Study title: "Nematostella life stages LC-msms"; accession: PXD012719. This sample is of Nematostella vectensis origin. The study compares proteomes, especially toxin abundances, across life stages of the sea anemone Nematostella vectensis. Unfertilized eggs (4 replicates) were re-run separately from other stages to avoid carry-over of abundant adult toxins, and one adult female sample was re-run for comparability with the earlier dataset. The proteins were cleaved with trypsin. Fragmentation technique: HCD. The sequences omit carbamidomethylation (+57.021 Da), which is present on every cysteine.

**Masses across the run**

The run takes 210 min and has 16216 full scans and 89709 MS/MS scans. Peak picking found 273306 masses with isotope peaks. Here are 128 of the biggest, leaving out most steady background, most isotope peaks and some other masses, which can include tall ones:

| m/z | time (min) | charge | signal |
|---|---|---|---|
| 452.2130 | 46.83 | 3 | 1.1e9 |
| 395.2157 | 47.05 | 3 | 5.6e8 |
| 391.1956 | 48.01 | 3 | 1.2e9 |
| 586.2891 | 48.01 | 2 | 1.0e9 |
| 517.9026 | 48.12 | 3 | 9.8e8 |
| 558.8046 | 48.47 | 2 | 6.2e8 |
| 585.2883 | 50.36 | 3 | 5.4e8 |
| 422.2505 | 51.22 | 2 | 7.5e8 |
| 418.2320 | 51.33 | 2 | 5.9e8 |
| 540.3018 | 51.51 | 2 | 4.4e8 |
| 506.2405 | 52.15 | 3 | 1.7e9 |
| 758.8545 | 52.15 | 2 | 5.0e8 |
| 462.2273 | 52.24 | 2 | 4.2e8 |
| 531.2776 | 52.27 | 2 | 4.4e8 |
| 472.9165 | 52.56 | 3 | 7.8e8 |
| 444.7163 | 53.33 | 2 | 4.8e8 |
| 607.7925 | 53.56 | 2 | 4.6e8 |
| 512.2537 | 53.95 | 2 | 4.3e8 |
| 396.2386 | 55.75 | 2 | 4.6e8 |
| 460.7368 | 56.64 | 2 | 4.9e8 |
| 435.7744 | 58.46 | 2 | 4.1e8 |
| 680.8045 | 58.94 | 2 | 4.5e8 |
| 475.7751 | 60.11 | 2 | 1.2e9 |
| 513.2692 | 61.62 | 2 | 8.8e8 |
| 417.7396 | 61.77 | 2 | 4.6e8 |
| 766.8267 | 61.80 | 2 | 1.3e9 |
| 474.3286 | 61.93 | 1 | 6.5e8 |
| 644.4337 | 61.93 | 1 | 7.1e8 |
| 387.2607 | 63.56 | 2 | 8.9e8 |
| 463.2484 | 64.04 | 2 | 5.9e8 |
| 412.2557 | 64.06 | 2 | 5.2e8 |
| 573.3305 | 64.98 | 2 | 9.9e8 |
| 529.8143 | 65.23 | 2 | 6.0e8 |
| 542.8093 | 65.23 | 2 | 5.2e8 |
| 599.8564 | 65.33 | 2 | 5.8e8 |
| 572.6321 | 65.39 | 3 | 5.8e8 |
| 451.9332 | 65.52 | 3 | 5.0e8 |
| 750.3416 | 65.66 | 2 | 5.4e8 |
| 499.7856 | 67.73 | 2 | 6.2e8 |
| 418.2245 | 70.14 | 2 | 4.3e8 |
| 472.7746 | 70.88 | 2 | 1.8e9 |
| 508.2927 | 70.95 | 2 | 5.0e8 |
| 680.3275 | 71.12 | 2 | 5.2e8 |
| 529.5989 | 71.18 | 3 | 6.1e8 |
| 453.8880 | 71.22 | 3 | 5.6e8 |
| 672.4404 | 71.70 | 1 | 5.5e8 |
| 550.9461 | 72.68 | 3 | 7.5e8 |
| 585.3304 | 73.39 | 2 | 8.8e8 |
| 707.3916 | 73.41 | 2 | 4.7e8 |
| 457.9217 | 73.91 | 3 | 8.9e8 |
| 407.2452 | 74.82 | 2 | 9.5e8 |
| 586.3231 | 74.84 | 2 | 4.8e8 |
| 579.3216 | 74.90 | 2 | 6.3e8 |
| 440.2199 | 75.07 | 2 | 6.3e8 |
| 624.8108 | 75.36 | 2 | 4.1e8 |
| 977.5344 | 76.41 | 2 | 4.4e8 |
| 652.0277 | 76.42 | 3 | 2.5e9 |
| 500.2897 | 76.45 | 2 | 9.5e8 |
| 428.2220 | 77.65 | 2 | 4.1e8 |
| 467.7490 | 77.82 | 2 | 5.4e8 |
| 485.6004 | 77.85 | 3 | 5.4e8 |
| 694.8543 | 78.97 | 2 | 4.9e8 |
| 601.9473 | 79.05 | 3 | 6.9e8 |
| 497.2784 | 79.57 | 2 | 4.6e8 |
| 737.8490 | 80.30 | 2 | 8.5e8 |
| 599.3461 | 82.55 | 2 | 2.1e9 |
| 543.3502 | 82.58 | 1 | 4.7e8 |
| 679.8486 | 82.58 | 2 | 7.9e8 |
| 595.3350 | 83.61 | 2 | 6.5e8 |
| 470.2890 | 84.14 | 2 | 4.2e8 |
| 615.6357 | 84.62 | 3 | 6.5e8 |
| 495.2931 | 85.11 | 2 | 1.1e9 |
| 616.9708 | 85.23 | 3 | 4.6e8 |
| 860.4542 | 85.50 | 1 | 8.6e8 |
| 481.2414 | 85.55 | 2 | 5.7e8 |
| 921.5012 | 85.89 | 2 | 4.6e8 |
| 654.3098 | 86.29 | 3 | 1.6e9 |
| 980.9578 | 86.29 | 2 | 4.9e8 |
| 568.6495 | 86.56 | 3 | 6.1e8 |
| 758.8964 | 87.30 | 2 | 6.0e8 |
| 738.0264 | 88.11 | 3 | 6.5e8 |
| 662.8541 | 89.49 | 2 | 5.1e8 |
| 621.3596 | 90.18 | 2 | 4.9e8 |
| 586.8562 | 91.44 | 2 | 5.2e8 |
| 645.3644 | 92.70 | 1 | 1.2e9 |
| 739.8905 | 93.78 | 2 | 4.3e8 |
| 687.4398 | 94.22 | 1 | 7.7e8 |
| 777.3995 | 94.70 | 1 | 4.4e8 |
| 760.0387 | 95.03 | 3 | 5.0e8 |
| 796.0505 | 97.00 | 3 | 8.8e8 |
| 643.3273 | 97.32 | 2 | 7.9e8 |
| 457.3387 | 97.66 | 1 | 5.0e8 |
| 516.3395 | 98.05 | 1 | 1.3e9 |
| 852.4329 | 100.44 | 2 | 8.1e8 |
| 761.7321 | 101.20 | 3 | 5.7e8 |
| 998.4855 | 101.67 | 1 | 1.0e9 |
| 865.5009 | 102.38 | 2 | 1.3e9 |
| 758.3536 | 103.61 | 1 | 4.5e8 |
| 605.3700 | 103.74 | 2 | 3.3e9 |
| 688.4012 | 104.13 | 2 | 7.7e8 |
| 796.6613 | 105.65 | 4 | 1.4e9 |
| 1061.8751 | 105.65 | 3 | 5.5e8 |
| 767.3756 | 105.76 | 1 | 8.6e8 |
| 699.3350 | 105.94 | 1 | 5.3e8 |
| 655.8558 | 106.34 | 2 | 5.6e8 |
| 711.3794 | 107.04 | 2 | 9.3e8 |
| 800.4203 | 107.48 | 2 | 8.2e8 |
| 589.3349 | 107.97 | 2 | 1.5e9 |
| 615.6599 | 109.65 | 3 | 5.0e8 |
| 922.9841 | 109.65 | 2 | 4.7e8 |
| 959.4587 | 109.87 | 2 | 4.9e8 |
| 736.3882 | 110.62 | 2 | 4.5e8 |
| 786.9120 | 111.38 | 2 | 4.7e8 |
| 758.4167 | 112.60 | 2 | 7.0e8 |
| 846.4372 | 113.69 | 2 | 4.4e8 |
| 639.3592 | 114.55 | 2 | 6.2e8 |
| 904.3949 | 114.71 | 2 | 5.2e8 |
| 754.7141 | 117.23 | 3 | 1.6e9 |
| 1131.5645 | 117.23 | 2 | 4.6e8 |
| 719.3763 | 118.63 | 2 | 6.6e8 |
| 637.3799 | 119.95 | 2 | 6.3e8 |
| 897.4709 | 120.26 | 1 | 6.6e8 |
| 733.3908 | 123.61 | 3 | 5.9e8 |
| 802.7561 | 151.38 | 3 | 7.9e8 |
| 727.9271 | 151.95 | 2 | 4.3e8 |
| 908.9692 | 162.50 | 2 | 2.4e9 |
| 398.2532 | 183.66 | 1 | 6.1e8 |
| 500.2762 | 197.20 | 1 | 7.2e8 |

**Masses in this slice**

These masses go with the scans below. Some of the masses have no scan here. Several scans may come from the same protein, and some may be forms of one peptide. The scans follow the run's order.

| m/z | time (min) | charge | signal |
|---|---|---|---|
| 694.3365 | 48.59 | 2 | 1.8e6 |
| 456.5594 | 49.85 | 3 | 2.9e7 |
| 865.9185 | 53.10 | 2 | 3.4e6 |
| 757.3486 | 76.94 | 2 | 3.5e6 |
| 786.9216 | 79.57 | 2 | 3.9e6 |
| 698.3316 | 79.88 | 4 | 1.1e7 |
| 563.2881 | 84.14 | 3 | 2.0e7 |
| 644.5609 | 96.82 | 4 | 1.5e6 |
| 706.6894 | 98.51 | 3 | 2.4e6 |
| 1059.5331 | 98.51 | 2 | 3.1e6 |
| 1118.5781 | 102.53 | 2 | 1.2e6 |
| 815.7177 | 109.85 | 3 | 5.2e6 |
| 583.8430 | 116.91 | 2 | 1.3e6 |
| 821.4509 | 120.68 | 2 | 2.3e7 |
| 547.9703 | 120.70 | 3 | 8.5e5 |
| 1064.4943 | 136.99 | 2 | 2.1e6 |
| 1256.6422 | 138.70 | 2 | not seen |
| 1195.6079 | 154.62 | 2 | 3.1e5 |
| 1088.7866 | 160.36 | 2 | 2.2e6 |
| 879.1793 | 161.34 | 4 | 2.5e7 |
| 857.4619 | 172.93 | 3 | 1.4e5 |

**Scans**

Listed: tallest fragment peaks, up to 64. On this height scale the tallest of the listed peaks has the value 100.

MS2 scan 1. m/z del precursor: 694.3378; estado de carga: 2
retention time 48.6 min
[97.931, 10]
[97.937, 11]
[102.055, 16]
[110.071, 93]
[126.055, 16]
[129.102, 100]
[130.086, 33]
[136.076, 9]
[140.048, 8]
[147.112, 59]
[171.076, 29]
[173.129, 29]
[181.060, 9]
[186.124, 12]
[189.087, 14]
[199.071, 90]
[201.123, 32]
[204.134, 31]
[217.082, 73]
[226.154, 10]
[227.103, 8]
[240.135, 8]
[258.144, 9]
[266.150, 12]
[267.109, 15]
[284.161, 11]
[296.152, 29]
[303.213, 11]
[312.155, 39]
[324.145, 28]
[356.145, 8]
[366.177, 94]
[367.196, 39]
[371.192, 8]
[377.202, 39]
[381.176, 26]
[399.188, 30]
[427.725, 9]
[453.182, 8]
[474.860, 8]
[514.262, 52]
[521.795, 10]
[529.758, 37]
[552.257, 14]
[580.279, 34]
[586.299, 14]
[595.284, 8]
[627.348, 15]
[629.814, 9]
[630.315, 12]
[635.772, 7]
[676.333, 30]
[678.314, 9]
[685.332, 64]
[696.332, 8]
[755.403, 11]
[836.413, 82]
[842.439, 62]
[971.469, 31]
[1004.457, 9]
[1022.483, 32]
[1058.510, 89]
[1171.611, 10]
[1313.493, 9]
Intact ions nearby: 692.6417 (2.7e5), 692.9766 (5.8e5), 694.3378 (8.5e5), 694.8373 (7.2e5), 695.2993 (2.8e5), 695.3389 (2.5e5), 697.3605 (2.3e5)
Candidate sequences: {"ESLSESQLHTEK": "99%"}
From: FK506-binding protein 15-like domain-containing protein (NEMVEDRAFT_v1g245849, A7SKD8)
Identified fragments: {"a1": 102.06, "H immonium": 110.07, "y1-H2O": 129.10, "y1-NH3": 130.09, "y1": 147.11, "int(SL-CO)": 173.13, "a2": 189.09, "b2-H2O": 199.07, "int(SL)": 201.12, "b2": 217.08, "y2-H2O": 258.14, "b3-H2O": 312.16, "y3": 377.20, "b4-H2O": 399.19, "y4": 514.26, "y9++": 529.76, "y10++": 586.30, "y5": 627.35, "y11++": 629.81, "y11++ isotope": 630.32, "prec-H2O++": 685.33, "y6": 755.40, "y7": 842.44, "y8": 971.47, "y9": 1058.51}

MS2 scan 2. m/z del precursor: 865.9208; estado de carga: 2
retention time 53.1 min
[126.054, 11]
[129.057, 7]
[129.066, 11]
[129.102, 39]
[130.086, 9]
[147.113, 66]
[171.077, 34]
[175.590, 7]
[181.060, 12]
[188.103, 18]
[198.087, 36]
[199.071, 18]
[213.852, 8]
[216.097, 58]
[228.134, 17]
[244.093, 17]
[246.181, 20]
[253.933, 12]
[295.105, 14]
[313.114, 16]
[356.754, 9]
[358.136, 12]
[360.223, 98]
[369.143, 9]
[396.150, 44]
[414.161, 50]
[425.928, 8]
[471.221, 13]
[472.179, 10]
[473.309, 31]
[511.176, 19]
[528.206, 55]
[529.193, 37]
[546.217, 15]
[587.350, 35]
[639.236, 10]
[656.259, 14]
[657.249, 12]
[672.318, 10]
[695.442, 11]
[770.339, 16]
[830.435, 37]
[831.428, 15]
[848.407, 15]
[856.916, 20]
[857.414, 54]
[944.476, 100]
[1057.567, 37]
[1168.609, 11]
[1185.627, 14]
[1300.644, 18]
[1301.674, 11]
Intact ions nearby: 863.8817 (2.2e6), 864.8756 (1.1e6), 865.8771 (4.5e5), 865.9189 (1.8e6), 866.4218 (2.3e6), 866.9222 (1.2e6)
Candidate sequences: {"QSNTDQINNENINVK": "99%"}
From: FK506-binding protein 15-like domain-containing protein (NEMVEDRAFT_v1g245849, A7SKD8)
Identified fragments: {"y1-H2O": 129.10, "y1-NH3": 130.09, "y1": 147.11, "a2": 188.10, "b2-H2O": 198.09, "b2-NH3": 199.07, "b2": 216.10, "int(IN)": 228.13, "int(DQ)": 244.09, "y2": 246.18, "b3-NH3": 313.11, "int(NNE)": 358.14, "y3": 360.22, "b4-NH3": 414.16, "int(DQIN)": 471.22, "int(NNEN)": 472.18, "y4": 473.31, "b5-H2O": 528.21, "b5-NH3": 529.19, "b5": 546.22, "y5": 587.35, "b6-H2O": 656.26, "b6-NH3": 657.25, "y7": 830.44, "prec-H2O++": 856.92, "y8": 944.48, "y9": 1057.57, "y10": 1185.63, "y11": 1300.64}

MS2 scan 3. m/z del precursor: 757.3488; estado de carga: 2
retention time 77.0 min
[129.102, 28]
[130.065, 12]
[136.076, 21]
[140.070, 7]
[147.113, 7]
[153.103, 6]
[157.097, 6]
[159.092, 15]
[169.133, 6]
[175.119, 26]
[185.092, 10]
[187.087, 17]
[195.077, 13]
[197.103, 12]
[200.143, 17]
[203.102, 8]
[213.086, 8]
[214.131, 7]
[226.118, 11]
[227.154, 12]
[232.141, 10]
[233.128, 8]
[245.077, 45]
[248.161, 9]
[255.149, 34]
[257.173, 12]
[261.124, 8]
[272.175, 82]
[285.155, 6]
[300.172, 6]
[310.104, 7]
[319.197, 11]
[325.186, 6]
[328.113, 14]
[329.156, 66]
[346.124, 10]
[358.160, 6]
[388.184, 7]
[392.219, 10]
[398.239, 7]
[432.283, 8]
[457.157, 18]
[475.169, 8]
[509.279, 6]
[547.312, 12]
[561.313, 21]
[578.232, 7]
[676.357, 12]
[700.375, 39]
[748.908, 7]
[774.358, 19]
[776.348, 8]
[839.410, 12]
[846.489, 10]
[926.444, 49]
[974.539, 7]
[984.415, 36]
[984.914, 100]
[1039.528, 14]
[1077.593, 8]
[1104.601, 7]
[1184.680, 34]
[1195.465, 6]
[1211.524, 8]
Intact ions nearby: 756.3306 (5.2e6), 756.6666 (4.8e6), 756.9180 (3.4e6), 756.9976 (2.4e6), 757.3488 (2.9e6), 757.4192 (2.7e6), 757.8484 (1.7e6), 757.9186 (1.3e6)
Candidate sequences: {"ETDEISYEDLATK": "99%"}
From: Eukaryotic translation initiation factor 3 subunit M (v1g192238, A7SPX9)
Identified fragments: {"y1-H2O": 129.10, "Y immonium": 136.08, "y1": 147.11, "a2": 203.10, "b2-H2O": 213.09, "y2": 248.16, "y3": 319.20, "b3-H2O": 328.11, "b3": 346.12, "int(DEI)": 358.16, "y4": 432.28, "b4-H2O": 457.16, "b4": 475.17, "y5": 547.31, "y6": 676.36, "y7": 839.41, "y8": 926.44, "y9": 1039.53}

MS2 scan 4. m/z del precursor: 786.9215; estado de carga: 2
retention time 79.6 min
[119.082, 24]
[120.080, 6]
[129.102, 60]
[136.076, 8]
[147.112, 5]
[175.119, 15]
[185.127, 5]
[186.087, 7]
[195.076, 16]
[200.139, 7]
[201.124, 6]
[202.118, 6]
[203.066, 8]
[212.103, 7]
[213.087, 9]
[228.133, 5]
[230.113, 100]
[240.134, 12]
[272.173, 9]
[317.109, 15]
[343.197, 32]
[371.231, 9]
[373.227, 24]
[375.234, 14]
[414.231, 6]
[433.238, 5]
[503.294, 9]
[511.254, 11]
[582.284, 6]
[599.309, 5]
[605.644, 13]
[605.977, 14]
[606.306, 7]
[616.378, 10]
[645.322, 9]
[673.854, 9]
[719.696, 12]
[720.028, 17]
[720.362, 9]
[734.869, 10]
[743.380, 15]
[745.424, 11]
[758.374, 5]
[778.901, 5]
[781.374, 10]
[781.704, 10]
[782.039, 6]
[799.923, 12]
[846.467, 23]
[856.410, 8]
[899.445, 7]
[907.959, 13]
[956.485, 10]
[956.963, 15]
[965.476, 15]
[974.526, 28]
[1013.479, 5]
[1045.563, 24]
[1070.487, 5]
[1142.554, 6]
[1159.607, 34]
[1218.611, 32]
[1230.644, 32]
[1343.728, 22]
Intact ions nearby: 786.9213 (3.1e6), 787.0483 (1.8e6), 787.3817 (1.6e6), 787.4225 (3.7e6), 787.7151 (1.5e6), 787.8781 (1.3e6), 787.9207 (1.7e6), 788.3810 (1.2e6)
Candidate sequences: {"TQLANAQTELQSLR": "99%"}
From: FK506-binding protein 15-like domain-containing protein (NEMVEDRAFT_v1g245849, A7SKD8)
Identified fragments: {"y1": 175.12, "int(LA)": 185.13, "int(AN)": 186.09, "int(SL)": 201.12, "a2": 202.12, "b2-H2O": 212.10, "b2-NH3": 213.09, "b2": 230.11, "b3": 343.20, "y3": 375.23, "b4": 414.23, "y4": 503.29, "b5-NH3": 511.25, "b6-NH3": 582.28, "b6": 599.31, "y5": 616.38, "y6": 745.42, "y7": 846.47, "y8": 974.53, "y9": 1045.56, "y10": 1159.61, "y11": 1230.64, "y12": 1343.73}

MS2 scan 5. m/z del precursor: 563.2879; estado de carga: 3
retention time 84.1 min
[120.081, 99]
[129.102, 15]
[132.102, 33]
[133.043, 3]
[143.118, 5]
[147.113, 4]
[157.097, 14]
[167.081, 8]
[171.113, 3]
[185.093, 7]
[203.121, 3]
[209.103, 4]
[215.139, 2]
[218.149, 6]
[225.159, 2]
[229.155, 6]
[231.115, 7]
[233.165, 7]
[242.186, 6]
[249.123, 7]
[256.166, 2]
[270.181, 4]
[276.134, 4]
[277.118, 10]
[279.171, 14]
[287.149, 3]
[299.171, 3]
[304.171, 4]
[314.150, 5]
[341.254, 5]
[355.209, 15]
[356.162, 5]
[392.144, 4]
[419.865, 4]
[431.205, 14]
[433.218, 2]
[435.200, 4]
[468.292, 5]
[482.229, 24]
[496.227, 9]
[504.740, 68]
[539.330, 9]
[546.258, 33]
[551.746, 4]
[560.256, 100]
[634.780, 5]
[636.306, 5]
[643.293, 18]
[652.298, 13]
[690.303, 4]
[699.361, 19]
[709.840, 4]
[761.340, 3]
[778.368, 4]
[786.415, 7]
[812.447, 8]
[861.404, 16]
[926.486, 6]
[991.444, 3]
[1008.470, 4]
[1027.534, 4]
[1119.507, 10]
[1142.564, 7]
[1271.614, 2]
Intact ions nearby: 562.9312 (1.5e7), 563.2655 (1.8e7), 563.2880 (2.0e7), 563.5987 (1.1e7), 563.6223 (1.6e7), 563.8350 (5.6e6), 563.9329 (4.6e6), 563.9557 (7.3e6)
Candidate sequences: unknown

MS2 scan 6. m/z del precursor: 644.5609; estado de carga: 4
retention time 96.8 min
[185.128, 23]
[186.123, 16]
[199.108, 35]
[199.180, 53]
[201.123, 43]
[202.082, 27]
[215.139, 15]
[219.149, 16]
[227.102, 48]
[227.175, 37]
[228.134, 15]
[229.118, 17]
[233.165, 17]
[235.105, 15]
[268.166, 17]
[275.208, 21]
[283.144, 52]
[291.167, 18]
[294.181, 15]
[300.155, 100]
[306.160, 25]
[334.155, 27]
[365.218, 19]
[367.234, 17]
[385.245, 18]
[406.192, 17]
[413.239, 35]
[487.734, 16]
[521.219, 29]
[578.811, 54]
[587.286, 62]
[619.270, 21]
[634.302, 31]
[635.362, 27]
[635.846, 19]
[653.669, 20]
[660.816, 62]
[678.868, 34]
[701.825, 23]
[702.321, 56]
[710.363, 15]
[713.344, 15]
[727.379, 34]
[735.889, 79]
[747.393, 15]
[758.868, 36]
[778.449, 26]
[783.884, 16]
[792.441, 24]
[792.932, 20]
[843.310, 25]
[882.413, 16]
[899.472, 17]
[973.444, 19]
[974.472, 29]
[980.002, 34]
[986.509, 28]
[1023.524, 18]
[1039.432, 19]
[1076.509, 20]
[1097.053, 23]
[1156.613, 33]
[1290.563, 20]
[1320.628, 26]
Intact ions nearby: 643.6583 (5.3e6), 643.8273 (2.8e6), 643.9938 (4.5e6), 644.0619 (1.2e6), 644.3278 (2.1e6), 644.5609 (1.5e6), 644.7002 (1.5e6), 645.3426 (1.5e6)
Candidate sequences: {"FYDSN[Deamidated]TDFINSIGLSHEMNLKK as its M+1 isotope": "65%", "FYDSNTDFINSIGLSHEMNLKK as its M+2 isotope": "20%", "FYDSNTDFIN[Deamidated]SIGLSHEMNLKK as its M+1 isotope": "5%"}
From: Eukaryotic translation initiation factor 3 subunit M (v1g192238, A7SPX9)
Identified fragments, assuming the first: {"y2": 275.21, "a2": 283.14, "y10++": 578.81, "y12++": 678.87, "y13-NH3++": 727.38, "y13++": 735.89, "y7": 899.47, "y8": 986.51, "y10": 1156.61}

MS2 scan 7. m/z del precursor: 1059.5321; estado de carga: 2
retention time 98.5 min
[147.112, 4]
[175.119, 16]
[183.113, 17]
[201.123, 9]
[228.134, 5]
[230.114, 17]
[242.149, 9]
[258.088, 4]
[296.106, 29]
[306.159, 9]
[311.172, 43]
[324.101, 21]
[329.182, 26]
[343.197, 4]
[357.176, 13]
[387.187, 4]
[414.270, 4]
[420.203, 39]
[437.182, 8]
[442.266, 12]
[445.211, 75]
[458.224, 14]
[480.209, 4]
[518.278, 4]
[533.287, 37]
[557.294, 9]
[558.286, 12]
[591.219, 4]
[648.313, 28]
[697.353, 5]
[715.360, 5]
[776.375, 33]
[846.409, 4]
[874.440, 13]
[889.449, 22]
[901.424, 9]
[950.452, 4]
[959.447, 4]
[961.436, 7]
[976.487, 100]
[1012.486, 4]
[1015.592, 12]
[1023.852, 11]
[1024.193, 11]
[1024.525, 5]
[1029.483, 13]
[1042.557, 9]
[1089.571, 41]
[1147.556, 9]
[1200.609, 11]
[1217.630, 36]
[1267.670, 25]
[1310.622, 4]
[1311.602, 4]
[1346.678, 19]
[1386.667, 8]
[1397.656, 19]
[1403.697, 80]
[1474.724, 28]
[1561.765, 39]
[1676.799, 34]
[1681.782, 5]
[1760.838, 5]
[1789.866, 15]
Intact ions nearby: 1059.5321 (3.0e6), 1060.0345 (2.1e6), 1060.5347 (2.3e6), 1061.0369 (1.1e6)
Candidate sequences: {"VTQLDSAGEQISLQDINMR": "99%"}
From: Wiskott-Aldrich syndrome protein family member (NEMVEDRAFT_v1g129274, A7SRY9)
Identified fragments: {"y1": 175.12, "b2-H2O": 183.11, "b2": 201.12, "int(IN)": 228.13, "int(TQ)": 230.11, "int(QL)": 242.15, "y2": 306.16, "b3-H2O": 311.17, "b3": 329.18, "int(TQL)": 343.20, "int(QLD)": 357.18, "int(LDSA)": 387.19, "a4": 414.27, "y3": 420.20, "b4": 442.27, "int(TQLD)": 458.22, "y4": 533.29, "b5": 557.29, "y5": 648.31, "b7-H2O": 697.35, "b7": 715.36, "y6": 776.38, "y7": 889.45, "b9": 901.42, "y8": 976.49, "b10": 1029.48, "y9": 1089.57, "y10-NH3": 1200.61, "y10": 1217.63, "y11": 1346.68, "y12-NH3": 1386.67, "y12": 1403.70, "y13": 1474.72, "y14": 1561.77, "y15": 1676.80, "y16": 1789.87}

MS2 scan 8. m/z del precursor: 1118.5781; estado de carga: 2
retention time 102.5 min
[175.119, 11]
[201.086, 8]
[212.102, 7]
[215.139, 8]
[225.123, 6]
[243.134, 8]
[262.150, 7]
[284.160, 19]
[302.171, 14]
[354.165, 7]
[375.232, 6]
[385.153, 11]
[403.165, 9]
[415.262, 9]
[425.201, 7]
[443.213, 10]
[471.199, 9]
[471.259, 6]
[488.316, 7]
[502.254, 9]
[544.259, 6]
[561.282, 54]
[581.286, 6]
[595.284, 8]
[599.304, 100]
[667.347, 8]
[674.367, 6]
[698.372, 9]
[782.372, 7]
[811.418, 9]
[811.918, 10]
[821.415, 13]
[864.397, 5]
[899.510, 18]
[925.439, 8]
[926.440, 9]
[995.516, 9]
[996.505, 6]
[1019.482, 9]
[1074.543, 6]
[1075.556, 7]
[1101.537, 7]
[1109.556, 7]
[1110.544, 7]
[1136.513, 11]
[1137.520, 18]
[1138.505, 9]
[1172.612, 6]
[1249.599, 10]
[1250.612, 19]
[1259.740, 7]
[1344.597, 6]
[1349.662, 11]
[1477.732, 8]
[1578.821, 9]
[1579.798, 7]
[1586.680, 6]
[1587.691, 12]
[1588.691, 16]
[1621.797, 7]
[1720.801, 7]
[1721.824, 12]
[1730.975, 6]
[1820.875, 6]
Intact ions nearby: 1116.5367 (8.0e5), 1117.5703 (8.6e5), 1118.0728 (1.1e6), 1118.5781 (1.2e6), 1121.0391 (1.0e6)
Candidate sequences: {"STIIVDQQVLSCN[Deamidated]TLPSAMR as its M+2 isotope": "55%", "STIIVDQQVLSCNTLPSAMR as its M+3 isotope": "25%", "STIIVDQQ[Deamidated]VLSCNTLPSAMR as its M+2 isotope": "5%"}
From: Wiskott-Aldrich syndrome protein family member (NEMVEDRAFT_v1g129274, A7SRY9)
Identified fragments, assuming the first: {"y1": 175.12, "b3-H2O": 284.16, "b3": 302.17, "y5-NH3": 544.26, "y5": 561.28, "y6": 674.37, "y10": 1137.52, "y12": 1349.66, "y13": 1477.73, "y15": 1720.80}

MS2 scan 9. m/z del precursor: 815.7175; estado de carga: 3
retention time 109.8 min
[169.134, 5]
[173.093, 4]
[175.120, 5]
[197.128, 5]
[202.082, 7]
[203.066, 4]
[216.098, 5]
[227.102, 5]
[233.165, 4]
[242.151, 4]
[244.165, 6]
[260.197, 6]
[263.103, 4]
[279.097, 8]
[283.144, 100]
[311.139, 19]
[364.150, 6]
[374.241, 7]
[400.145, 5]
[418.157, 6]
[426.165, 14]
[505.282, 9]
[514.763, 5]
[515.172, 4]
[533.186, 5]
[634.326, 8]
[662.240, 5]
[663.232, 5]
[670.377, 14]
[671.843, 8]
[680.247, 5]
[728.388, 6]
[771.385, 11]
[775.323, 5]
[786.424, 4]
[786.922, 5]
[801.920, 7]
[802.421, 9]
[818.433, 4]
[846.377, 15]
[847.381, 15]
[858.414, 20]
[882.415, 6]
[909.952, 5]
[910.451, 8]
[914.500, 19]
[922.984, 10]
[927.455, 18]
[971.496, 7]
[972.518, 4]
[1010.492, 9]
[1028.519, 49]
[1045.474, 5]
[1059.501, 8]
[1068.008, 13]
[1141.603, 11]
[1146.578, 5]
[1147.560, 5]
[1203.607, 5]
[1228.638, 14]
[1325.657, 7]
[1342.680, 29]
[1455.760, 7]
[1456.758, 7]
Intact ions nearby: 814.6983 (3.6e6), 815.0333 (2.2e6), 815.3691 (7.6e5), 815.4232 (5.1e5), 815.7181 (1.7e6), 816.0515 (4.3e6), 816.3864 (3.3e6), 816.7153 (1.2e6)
Candidate sequences: {"FYDSNTDFINSIGLSHEMNLK": "99%"}
From: Eukaryotic translation initiation factor 3 subunit M (v1g192238, A7SPX9)
Identified fragments: {"int(SN)": 202.08, "int(DS)": 203.07, "int(NT)": 216.10, "y2": 260.20, "int(DF)": 263.10, "int(YD)": 279.10, "a2": 283.14, "b2": 311.14, "int(TDF)": 364.15, "y3": 374.24, "int(DSNT)": 418.16, "b3": 426.17, "y4": 505.28, "y9++": 514.76, "y5": 634.33, "y12++": 671.84, "y13++": 728.39, "y6": 771.39, "y14++": 801.92, "y14++ isotope": 802.42, "y7": 858.41, "y16++": 909.95, "y16++ isotope": 910.45, "y8": 971.50, "y18++": 1010.49, "y9": 1028.52, "y19-NH3++": 1059.50, "y19++": 1068.01, "y10": 1141.60, "y11": 1228.64, "y12-NH3": 1325.66, "y12": 1342.68, "y13": 1455.76, "y13 isotope": 1456.76}

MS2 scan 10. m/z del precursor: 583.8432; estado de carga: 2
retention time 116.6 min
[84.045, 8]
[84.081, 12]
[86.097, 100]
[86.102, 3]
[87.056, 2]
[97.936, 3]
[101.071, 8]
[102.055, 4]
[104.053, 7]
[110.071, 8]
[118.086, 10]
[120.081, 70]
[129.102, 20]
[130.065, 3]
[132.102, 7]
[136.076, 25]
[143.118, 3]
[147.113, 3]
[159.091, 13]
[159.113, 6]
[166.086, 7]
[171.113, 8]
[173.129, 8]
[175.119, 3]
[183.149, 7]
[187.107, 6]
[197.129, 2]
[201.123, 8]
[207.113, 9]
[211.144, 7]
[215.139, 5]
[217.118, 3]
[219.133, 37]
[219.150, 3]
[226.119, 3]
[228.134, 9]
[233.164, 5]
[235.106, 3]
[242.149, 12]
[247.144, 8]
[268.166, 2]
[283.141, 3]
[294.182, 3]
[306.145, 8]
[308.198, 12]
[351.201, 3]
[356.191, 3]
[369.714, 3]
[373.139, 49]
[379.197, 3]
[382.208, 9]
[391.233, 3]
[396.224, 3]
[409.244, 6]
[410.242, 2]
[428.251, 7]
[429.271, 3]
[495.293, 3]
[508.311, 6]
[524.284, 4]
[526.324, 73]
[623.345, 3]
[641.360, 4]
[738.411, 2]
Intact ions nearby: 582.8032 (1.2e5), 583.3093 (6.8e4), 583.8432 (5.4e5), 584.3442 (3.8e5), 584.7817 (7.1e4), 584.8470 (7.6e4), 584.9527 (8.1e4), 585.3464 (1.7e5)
Candidate sequences: {"GGLQSVVPPITV": "99%"}
From: Eukaryotic translation initiation factor 3 subunit M (v1g192238, A7SPX9)
Identified fragments: {"Q-NH3 immonium": 84.05, "L/I immonium": 86.10, "a2": 87.06, "Q immonium": 101.07, "y1": 118.09, "y2-H2O": 201.12, "y2": 219.13, "b3": 228.13, "int(VPP)": 294.18, "int(PPI)": 308.20, "b4": 356.19, "int(PPIT)": 409.24, "int(LQSV)": 428.25, "y4": 429.27, "y5-H2O": 508.31, "b6-H2O": 524.28, "y5": 526.32, "b7-H2O": 623.35, "b7": 641.36, "b8": 738.41}

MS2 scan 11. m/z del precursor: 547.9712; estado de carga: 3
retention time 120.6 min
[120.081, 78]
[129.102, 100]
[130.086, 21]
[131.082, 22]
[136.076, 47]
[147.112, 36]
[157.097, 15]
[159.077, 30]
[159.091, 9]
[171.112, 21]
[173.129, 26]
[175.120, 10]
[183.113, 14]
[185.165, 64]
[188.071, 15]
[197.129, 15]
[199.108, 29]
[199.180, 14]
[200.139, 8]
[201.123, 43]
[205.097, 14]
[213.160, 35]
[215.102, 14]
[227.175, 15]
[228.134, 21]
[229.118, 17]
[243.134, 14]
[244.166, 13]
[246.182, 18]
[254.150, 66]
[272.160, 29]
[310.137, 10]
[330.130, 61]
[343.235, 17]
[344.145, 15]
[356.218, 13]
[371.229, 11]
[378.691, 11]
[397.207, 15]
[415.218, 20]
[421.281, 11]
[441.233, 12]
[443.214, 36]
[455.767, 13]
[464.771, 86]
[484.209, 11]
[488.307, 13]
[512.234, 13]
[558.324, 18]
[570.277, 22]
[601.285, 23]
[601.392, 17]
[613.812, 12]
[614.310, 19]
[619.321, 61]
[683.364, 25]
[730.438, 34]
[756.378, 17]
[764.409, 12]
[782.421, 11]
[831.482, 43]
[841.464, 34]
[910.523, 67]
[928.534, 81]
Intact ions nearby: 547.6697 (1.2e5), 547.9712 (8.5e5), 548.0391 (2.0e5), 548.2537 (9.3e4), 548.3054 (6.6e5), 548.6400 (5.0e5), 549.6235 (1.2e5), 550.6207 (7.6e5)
Candidate sequences: {"ASLVDDIPTELELVK": "99%"}
From: Eukaryotic translation initiation factor 3 subunit M (v1g192238, A7SPX9)
Identified fragments: {"y1-H2O": 129.10, "y1-NH3": 130.09, "a2": 131.08, "y1": 147.11, "b2": 159.08, "a3": 244.17, "y2": 246.18, "b3-H2O": 254.15, "b3": 272.16, "int(VDD)": 330.13, "a4": 343.24, "int(DDI)": 344.15, "int(LEL)": 356.22, "b4": 371.23, "int(SLVD)": 415.22, "int(IPTE)": 441.23, "int(LVDD)": 443.21, "y8-H2O++": 455.77, "y8++": 464.77, "y4": 488.31, "int(PTELE)": 570.28, "b6": 601.29, "y5": 601.39, "int(PTELEL)": 683.36, "y6": 730.44, "y7": 831.48, "y8-H2O": 910.52, "y8": 928.53}

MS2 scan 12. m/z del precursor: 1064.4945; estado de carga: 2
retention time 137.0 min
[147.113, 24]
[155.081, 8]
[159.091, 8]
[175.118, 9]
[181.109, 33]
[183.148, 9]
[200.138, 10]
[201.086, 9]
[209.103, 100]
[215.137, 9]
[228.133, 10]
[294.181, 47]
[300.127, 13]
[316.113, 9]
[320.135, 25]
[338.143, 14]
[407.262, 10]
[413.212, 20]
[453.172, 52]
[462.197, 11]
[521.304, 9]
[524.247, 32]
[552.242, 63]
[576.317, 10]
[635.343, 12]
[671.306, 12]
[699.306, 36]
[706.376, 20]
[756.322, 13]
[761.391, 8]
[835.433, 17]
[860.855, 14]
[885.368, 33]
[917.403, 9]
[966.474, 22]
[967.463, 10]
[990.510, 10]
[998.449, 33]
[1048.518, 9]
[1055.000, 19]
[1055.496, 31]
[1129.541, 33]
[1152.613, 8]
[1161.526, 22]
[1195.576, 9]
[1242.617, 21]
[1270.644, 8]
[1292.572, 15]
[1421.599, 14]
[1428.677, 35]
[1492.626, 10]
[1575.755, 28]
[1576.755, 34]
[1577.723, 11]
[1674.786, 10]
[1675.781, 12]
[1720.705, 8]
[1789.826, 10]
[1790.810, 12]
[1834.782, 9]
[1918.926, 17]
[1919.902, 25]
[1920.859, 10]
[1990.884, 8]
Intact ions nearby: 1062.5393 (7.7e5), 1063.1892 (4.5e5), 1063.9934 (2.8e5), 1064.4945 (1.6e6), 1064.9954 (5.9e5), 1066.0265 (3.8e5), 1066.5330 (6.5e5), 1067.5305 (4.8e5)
Candidate sequences: {"HAEDVFGELYMEANNIFK as its M+1 isotope": "99%"}
From: Wiskott-Aldrich syndrome protein family member (NEMVEDRAFT_v1g129274, A7SRY9)
Identified fragments: {"y1": 147.11, "a2": 181.11, "int(NI-CO)": 200.14, "int(AE)": 201.09, "b2": 209.10, "int(NI)": 228.13, "y2": 294.18, "int(ANN)": 300.13, "int(AED)": 316.11, "b3-H2O": 320.14, "b3": 338.14, "y3": 407.26, "int(ANNI)": 413.21, "b4": 453.17, "y4": 521.30, "a5": 524.25, "b5": 552.24, "y5": 635.34, "b6": 699.31, "y6": 706.38, "b7": 756.32, "y7": 835.43, "b15++": 860.86, "b8": 885.37, "b16++": 917.40, "y8": 966.47, "b9": 998.45, "prec-H2O++": 1055.00, "prec-NH3++": 1055.50, "y9": 1129.54, "b10": 1161.53, "y10": 1242.62, "b11": 1292.57, "b12": 1421.60, "y12": 1428.68, "b13": 1492.63, "y13": 1575.76, "y13 isotope": 1576.76, "b15": 1720.71, "y15": 1789.83, "y16": 1918.93}

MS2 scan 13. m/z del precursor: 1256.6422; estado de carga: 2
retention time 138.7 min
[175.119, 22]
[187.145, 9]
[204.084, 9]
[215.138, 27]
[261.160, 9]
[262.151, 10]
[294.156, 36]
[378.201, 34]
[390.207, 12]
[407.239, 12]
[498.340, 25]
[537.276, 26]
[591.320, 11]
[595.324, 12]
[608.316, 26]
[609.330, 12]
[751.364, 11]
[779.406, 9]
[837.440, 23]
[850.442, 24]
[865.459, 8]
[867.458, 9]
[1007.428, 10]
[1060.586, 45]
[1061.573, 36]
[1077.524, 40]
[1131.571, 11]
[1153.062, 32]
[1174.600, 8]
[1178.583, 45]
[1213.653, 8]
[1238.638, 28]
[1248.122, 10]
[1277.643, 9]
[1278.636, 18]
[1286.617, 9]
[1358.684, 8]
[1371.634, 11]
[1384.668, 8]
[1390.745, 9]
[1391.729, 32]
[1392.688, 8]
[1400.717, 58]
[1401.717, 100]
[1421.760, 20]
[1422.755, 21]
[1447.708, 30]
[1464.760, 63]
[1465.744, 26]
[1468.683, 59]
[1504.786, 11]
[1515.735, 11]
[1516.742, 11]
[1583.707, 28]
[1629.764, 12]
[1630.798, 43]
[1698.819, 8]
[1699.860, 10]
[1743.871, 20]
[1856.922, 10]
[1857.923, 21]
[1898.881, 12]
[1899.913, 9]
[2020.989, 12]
Candidate sequences: {"TLYLYNLNDPENPIELAFQSR as its M+2 isotope": "90%", "TLYLYN[Deamidated]LNDPENPIELAFQSR as its M+1 isotope": "5%"}
From: WD repeat-containing protein 19 (NEMVEDRAFT_v1g143309, A7T2M7)
Identified fragments, assuming the first: {"y1": 175.12, "a2": 187.15, "b2": 215.14, "y2": 262.15, "b3": 378.20, "y3": 390.21, "y4": 537.28, "y5": 608.32, "b6-NH3": 751.36, "y7": 850.44, "y9": 1060.59, "y10": 1174.60, "y11-NH3": 1286.62, "y12": 1400.72, "y12 isotope": 1401.72, "y13": 1515.74, "y13 isotope": 1516.74, "y14": 1629.76, "y16": 1856.92, "y16 isotope": 1857.92}

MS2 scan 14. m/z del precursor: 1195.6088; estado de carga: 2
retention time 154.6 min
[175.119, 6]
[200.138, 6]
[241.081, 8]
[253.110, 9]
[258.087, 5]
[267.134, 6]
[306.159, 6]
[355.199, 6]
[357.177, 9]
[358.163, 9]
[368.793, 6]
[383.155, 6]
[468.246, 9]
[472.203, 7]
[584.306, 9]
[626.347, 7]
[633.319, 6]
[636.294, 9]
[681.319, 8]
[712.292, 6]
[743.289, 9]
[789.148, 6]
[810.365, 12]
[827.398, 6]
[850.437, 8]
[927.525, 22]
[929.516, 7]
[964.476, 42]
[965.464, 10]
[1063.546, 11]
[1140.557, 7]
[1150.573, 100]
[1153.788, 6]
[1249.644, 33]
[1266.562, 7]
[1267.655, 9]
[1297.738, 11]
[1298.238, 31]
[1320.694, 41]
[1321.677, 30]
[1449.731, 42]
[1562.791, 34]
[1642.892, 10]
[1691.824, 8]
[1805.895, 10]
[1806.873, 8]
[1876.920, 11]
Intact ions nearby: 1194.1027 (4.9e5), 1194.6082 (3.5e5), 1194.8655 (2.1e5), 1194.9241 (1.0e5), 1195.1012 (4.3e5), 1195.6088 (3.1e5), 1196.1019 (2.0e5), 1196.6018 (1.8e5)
Candidate sequences: {"IGDNLANELEAVSVNTLCGIMR as its M+1 isotope": "90%"}
From: Wiskott-Aldrich syndrome protein family member (NEMVEDRAFT_v1g129274, A7SRY9)
Identified fragments: {"y1": 175.12, "y2": 306.16, "int(NEL)": 357.18, "b4-NH3": 383.16, "b6": 584.31, "y5": 636.29, "b7-NH3": 681.32, "b8-NH3": 810.37, "b8": 827.40, "y7": 850.44, "y8": 964.48, "y9": 1063.55, "b11": 1140.56, "y10": 1150.57, "y11": 1249.64, "y12": 1320.69, "y13": 1449.73, "y14": 1562.79, "y15": 1691.82, "y16": 1805.90, "y17": 1876.92}

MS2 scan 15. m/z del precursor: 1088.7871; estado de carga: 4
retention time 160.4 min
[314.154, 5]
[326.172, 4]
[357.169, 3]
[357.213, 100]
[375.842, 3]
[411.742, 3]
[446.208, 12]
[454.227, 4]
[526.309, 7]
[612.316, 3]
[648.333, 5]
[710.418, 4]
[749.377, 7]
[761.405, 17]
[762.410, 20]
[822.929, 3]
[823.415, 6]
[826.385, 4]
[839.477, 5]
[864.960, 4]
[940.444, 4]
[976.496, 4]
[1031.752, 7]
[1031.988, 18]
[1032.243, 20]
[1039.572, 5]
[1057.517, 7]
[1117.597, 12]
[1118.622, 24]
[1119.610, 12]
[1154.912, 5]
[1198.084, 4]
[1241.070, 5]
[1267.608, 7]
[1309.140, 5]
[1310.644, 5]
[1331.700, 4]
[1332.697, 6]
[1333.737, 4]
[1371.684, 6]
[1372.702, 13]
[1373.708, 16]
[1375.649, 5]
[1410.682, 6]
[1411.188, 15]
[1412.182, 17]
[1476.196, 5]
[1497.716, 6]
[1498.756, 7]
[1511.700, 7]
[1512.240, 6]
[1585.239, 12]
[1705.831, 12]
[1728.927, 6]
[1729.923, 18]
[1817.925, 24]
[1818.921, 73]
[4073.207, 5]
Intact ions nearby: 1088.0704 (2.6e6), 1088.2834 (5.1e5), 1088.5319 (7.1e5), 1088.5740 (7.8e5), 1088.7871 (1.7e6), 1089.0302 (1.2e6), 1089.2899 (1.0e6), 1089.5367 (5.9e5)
Candidate sequences: {"LLPVEGAVECLFAMGFEESEDRLIFPSNCSLEALHTLR as its M+2 isotope": "60%"}
From: Peptide-N(4)-(N-acetyl-beta-glucosaminyl)asparagine amidase (NEMVEDRAFT_v1g129845, A7SSF4), if the peptide is right
Identified fragments: {"y4": 526.31, "y11-H2O++": 648.33, "y6": 710.42, "y13++": 749.38, "y7": 839.48, "y9": 1039.57, "y24++": 1410.68, "y24++ isotope": 1411.19, "y25++": 1476.20, "y13": 1497.72, "y26++": 1511.70, "y27++": 1585.24}

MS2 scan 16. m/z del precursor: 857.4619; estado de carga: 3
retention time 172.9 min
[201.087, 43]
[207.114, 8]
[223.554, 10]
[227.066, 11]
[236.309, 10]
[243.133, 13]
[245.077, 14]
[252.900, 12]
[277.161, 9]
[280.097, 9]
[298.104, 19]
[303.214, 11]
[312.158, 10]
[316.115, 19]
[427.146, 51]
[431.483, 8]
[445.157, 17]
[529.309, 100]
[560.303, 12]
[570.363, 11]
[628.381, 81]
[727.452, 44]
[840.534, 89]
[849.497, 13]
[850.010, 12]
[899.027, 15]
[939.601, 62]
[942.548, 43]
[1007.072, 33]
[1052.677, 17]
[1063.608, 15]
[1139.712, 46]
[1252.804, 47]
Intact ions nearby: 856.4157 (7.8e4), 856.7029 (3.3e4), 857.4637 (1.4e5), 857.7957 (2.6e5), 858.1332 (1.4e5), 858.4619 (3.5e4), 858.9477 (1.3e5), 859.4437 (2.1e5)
Candidate sequences: {"EDAELESVMNSILSLVLVVPEKR": "99%"}
From: Eukaryotic translation initiation factor 3 subunit M (v1g192238, A7SPX9)
Identified fragments: {"int(AE)": 201.09, "b2-H2O": 227.07, "int(EL)": 243.13, "b2": 245.08, "b3-H2O": 298.10, "y2": 303.21, "b3": 316.12, "b4-H2O": 427.15, "b4": 445.16, "y4": 529.31, "y10++": 570.36, "y5": 628.38, "y6": 727.45, "y7": 840.53, "y15++": 849.50, "y16++": 899.03, "y8": 939.60, "y17++": 942.55, "y18++": 1007.07, "y9": 1052.68, "y19++": 1063.61, "y10": 1139.71, "y11": 1252.80}

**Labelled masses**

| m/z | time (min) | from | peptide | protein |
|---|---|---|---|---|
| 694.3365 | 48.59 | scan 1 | ESLSESQLHTEK | FK506-binding protein 15-like domain-containing protein (A7SKD8) |
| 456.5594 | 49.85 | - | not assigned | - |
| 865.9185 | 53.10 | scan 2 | QSNTDQINNENINVK | FK506-binding protein 15-like domain-containing protein (A7SKD8) |
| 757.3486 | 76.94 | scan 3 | ETDEISYEDLATK | v1g192238 |
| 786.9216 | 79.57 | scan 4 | TQLANAQTELQSLR | FK506-binding protein 15-like domain-containing protein (A7SKD8) |
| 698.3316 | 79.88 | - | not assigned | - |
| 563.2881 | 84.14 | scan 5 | not assigned | - |
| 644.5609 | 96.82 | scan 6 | FYDSN[Deamidated]TDFINSIGLSHEMNLKK as its M+1 isotope (uncertain) | v1g192238 |
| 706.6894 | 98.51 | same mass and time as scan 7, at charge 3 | VTQLDSAGEQISLQDINMR | Wiskott-Aldrich syndrome protein family member (A7SRY9) |
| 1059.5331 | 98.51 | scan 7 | VTQLDSAGEQISLQDINMR | Wiskott-Aldrich syndrome protein family member (A7SRY9) |
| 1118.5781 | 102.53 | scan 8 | STIIVDQQVLSCN[Deamidated]TLPSAMR as its M+2 isotope (uncertain) | Wiskott-Aldrich syndrome protein family member (A7SRY9) |
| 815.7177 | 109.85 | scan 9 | FYDSNTDFINSIGLSHEMNLK | v1g192238 |
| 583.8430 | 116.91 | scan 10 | GGLQSVVPPITV | v1g192238 |
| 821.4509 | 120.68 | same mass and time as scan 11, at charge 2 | ASLVDDIPTELELVK | v1g192238 |
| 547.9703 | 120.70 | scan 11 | ASLVDDIPTELELVK | v1g192238 |
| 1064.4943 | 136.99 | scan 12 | HAEDVFGELYMEANNIFK as its M+1 isotope | Wiskott-Aldrich syndrome protein family member (A7SRY9) |
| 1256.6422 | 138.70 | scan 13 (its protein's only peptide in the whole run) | TLYLYNLNDPENPIELAFQSR as its M+2 isotope | WD repeat-containing protein 19 (A7T2M7) (rests on one peptide) |
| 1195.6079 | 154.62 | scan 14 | IGDNLANELEAVSVNTLCGIMR as its M+1 isotope | Wiskott-Aldrich syndrome protein family member (A7SRY9) |
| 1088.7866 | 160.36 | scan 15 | LLPVEGAVECLFAMGFEESEDRLIFPSNCSLEALHTLR as its M+2 isotope (uncertain) | Peptide-N(4)-(N-acetyl-beta-glucosaminyl)asparagine amidase (A7SSF4), if the peptide is right |
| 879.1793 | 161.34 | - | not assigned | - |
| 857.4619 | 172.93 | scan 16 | EDAELESVMNSILSLVLVVPEKR | v1g192238 |

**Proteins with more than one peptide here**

- Scans 1, 2 and 4: 3 peptides of FK506-binding protein 15-like domain-containing protein (NEMVEDRAFT_v1g245849, A7SKD8). These scans cover residues 10-23, 52-63 and 483-497 of its 692 residues.
- Scans 3, 6, 9, 10, 11 and 16: 6 peptides of Eukaryotic translation initiation factor 3 subunit M (v1g192238, A7SPX9). These scans cover residues 56-78, 136-150, 257-278, 290-302 and 368-379 of its 379 residues.
- Scans 7, 8, 12 and 14: 4 peptides of Wiskott-Aldrich syndrome protein family member (NEMVEDRAFT_v1g129274, A7SRY9). These scans cover residues 18-39, 47-64, 80-98 and 103-122 of its 191 residues.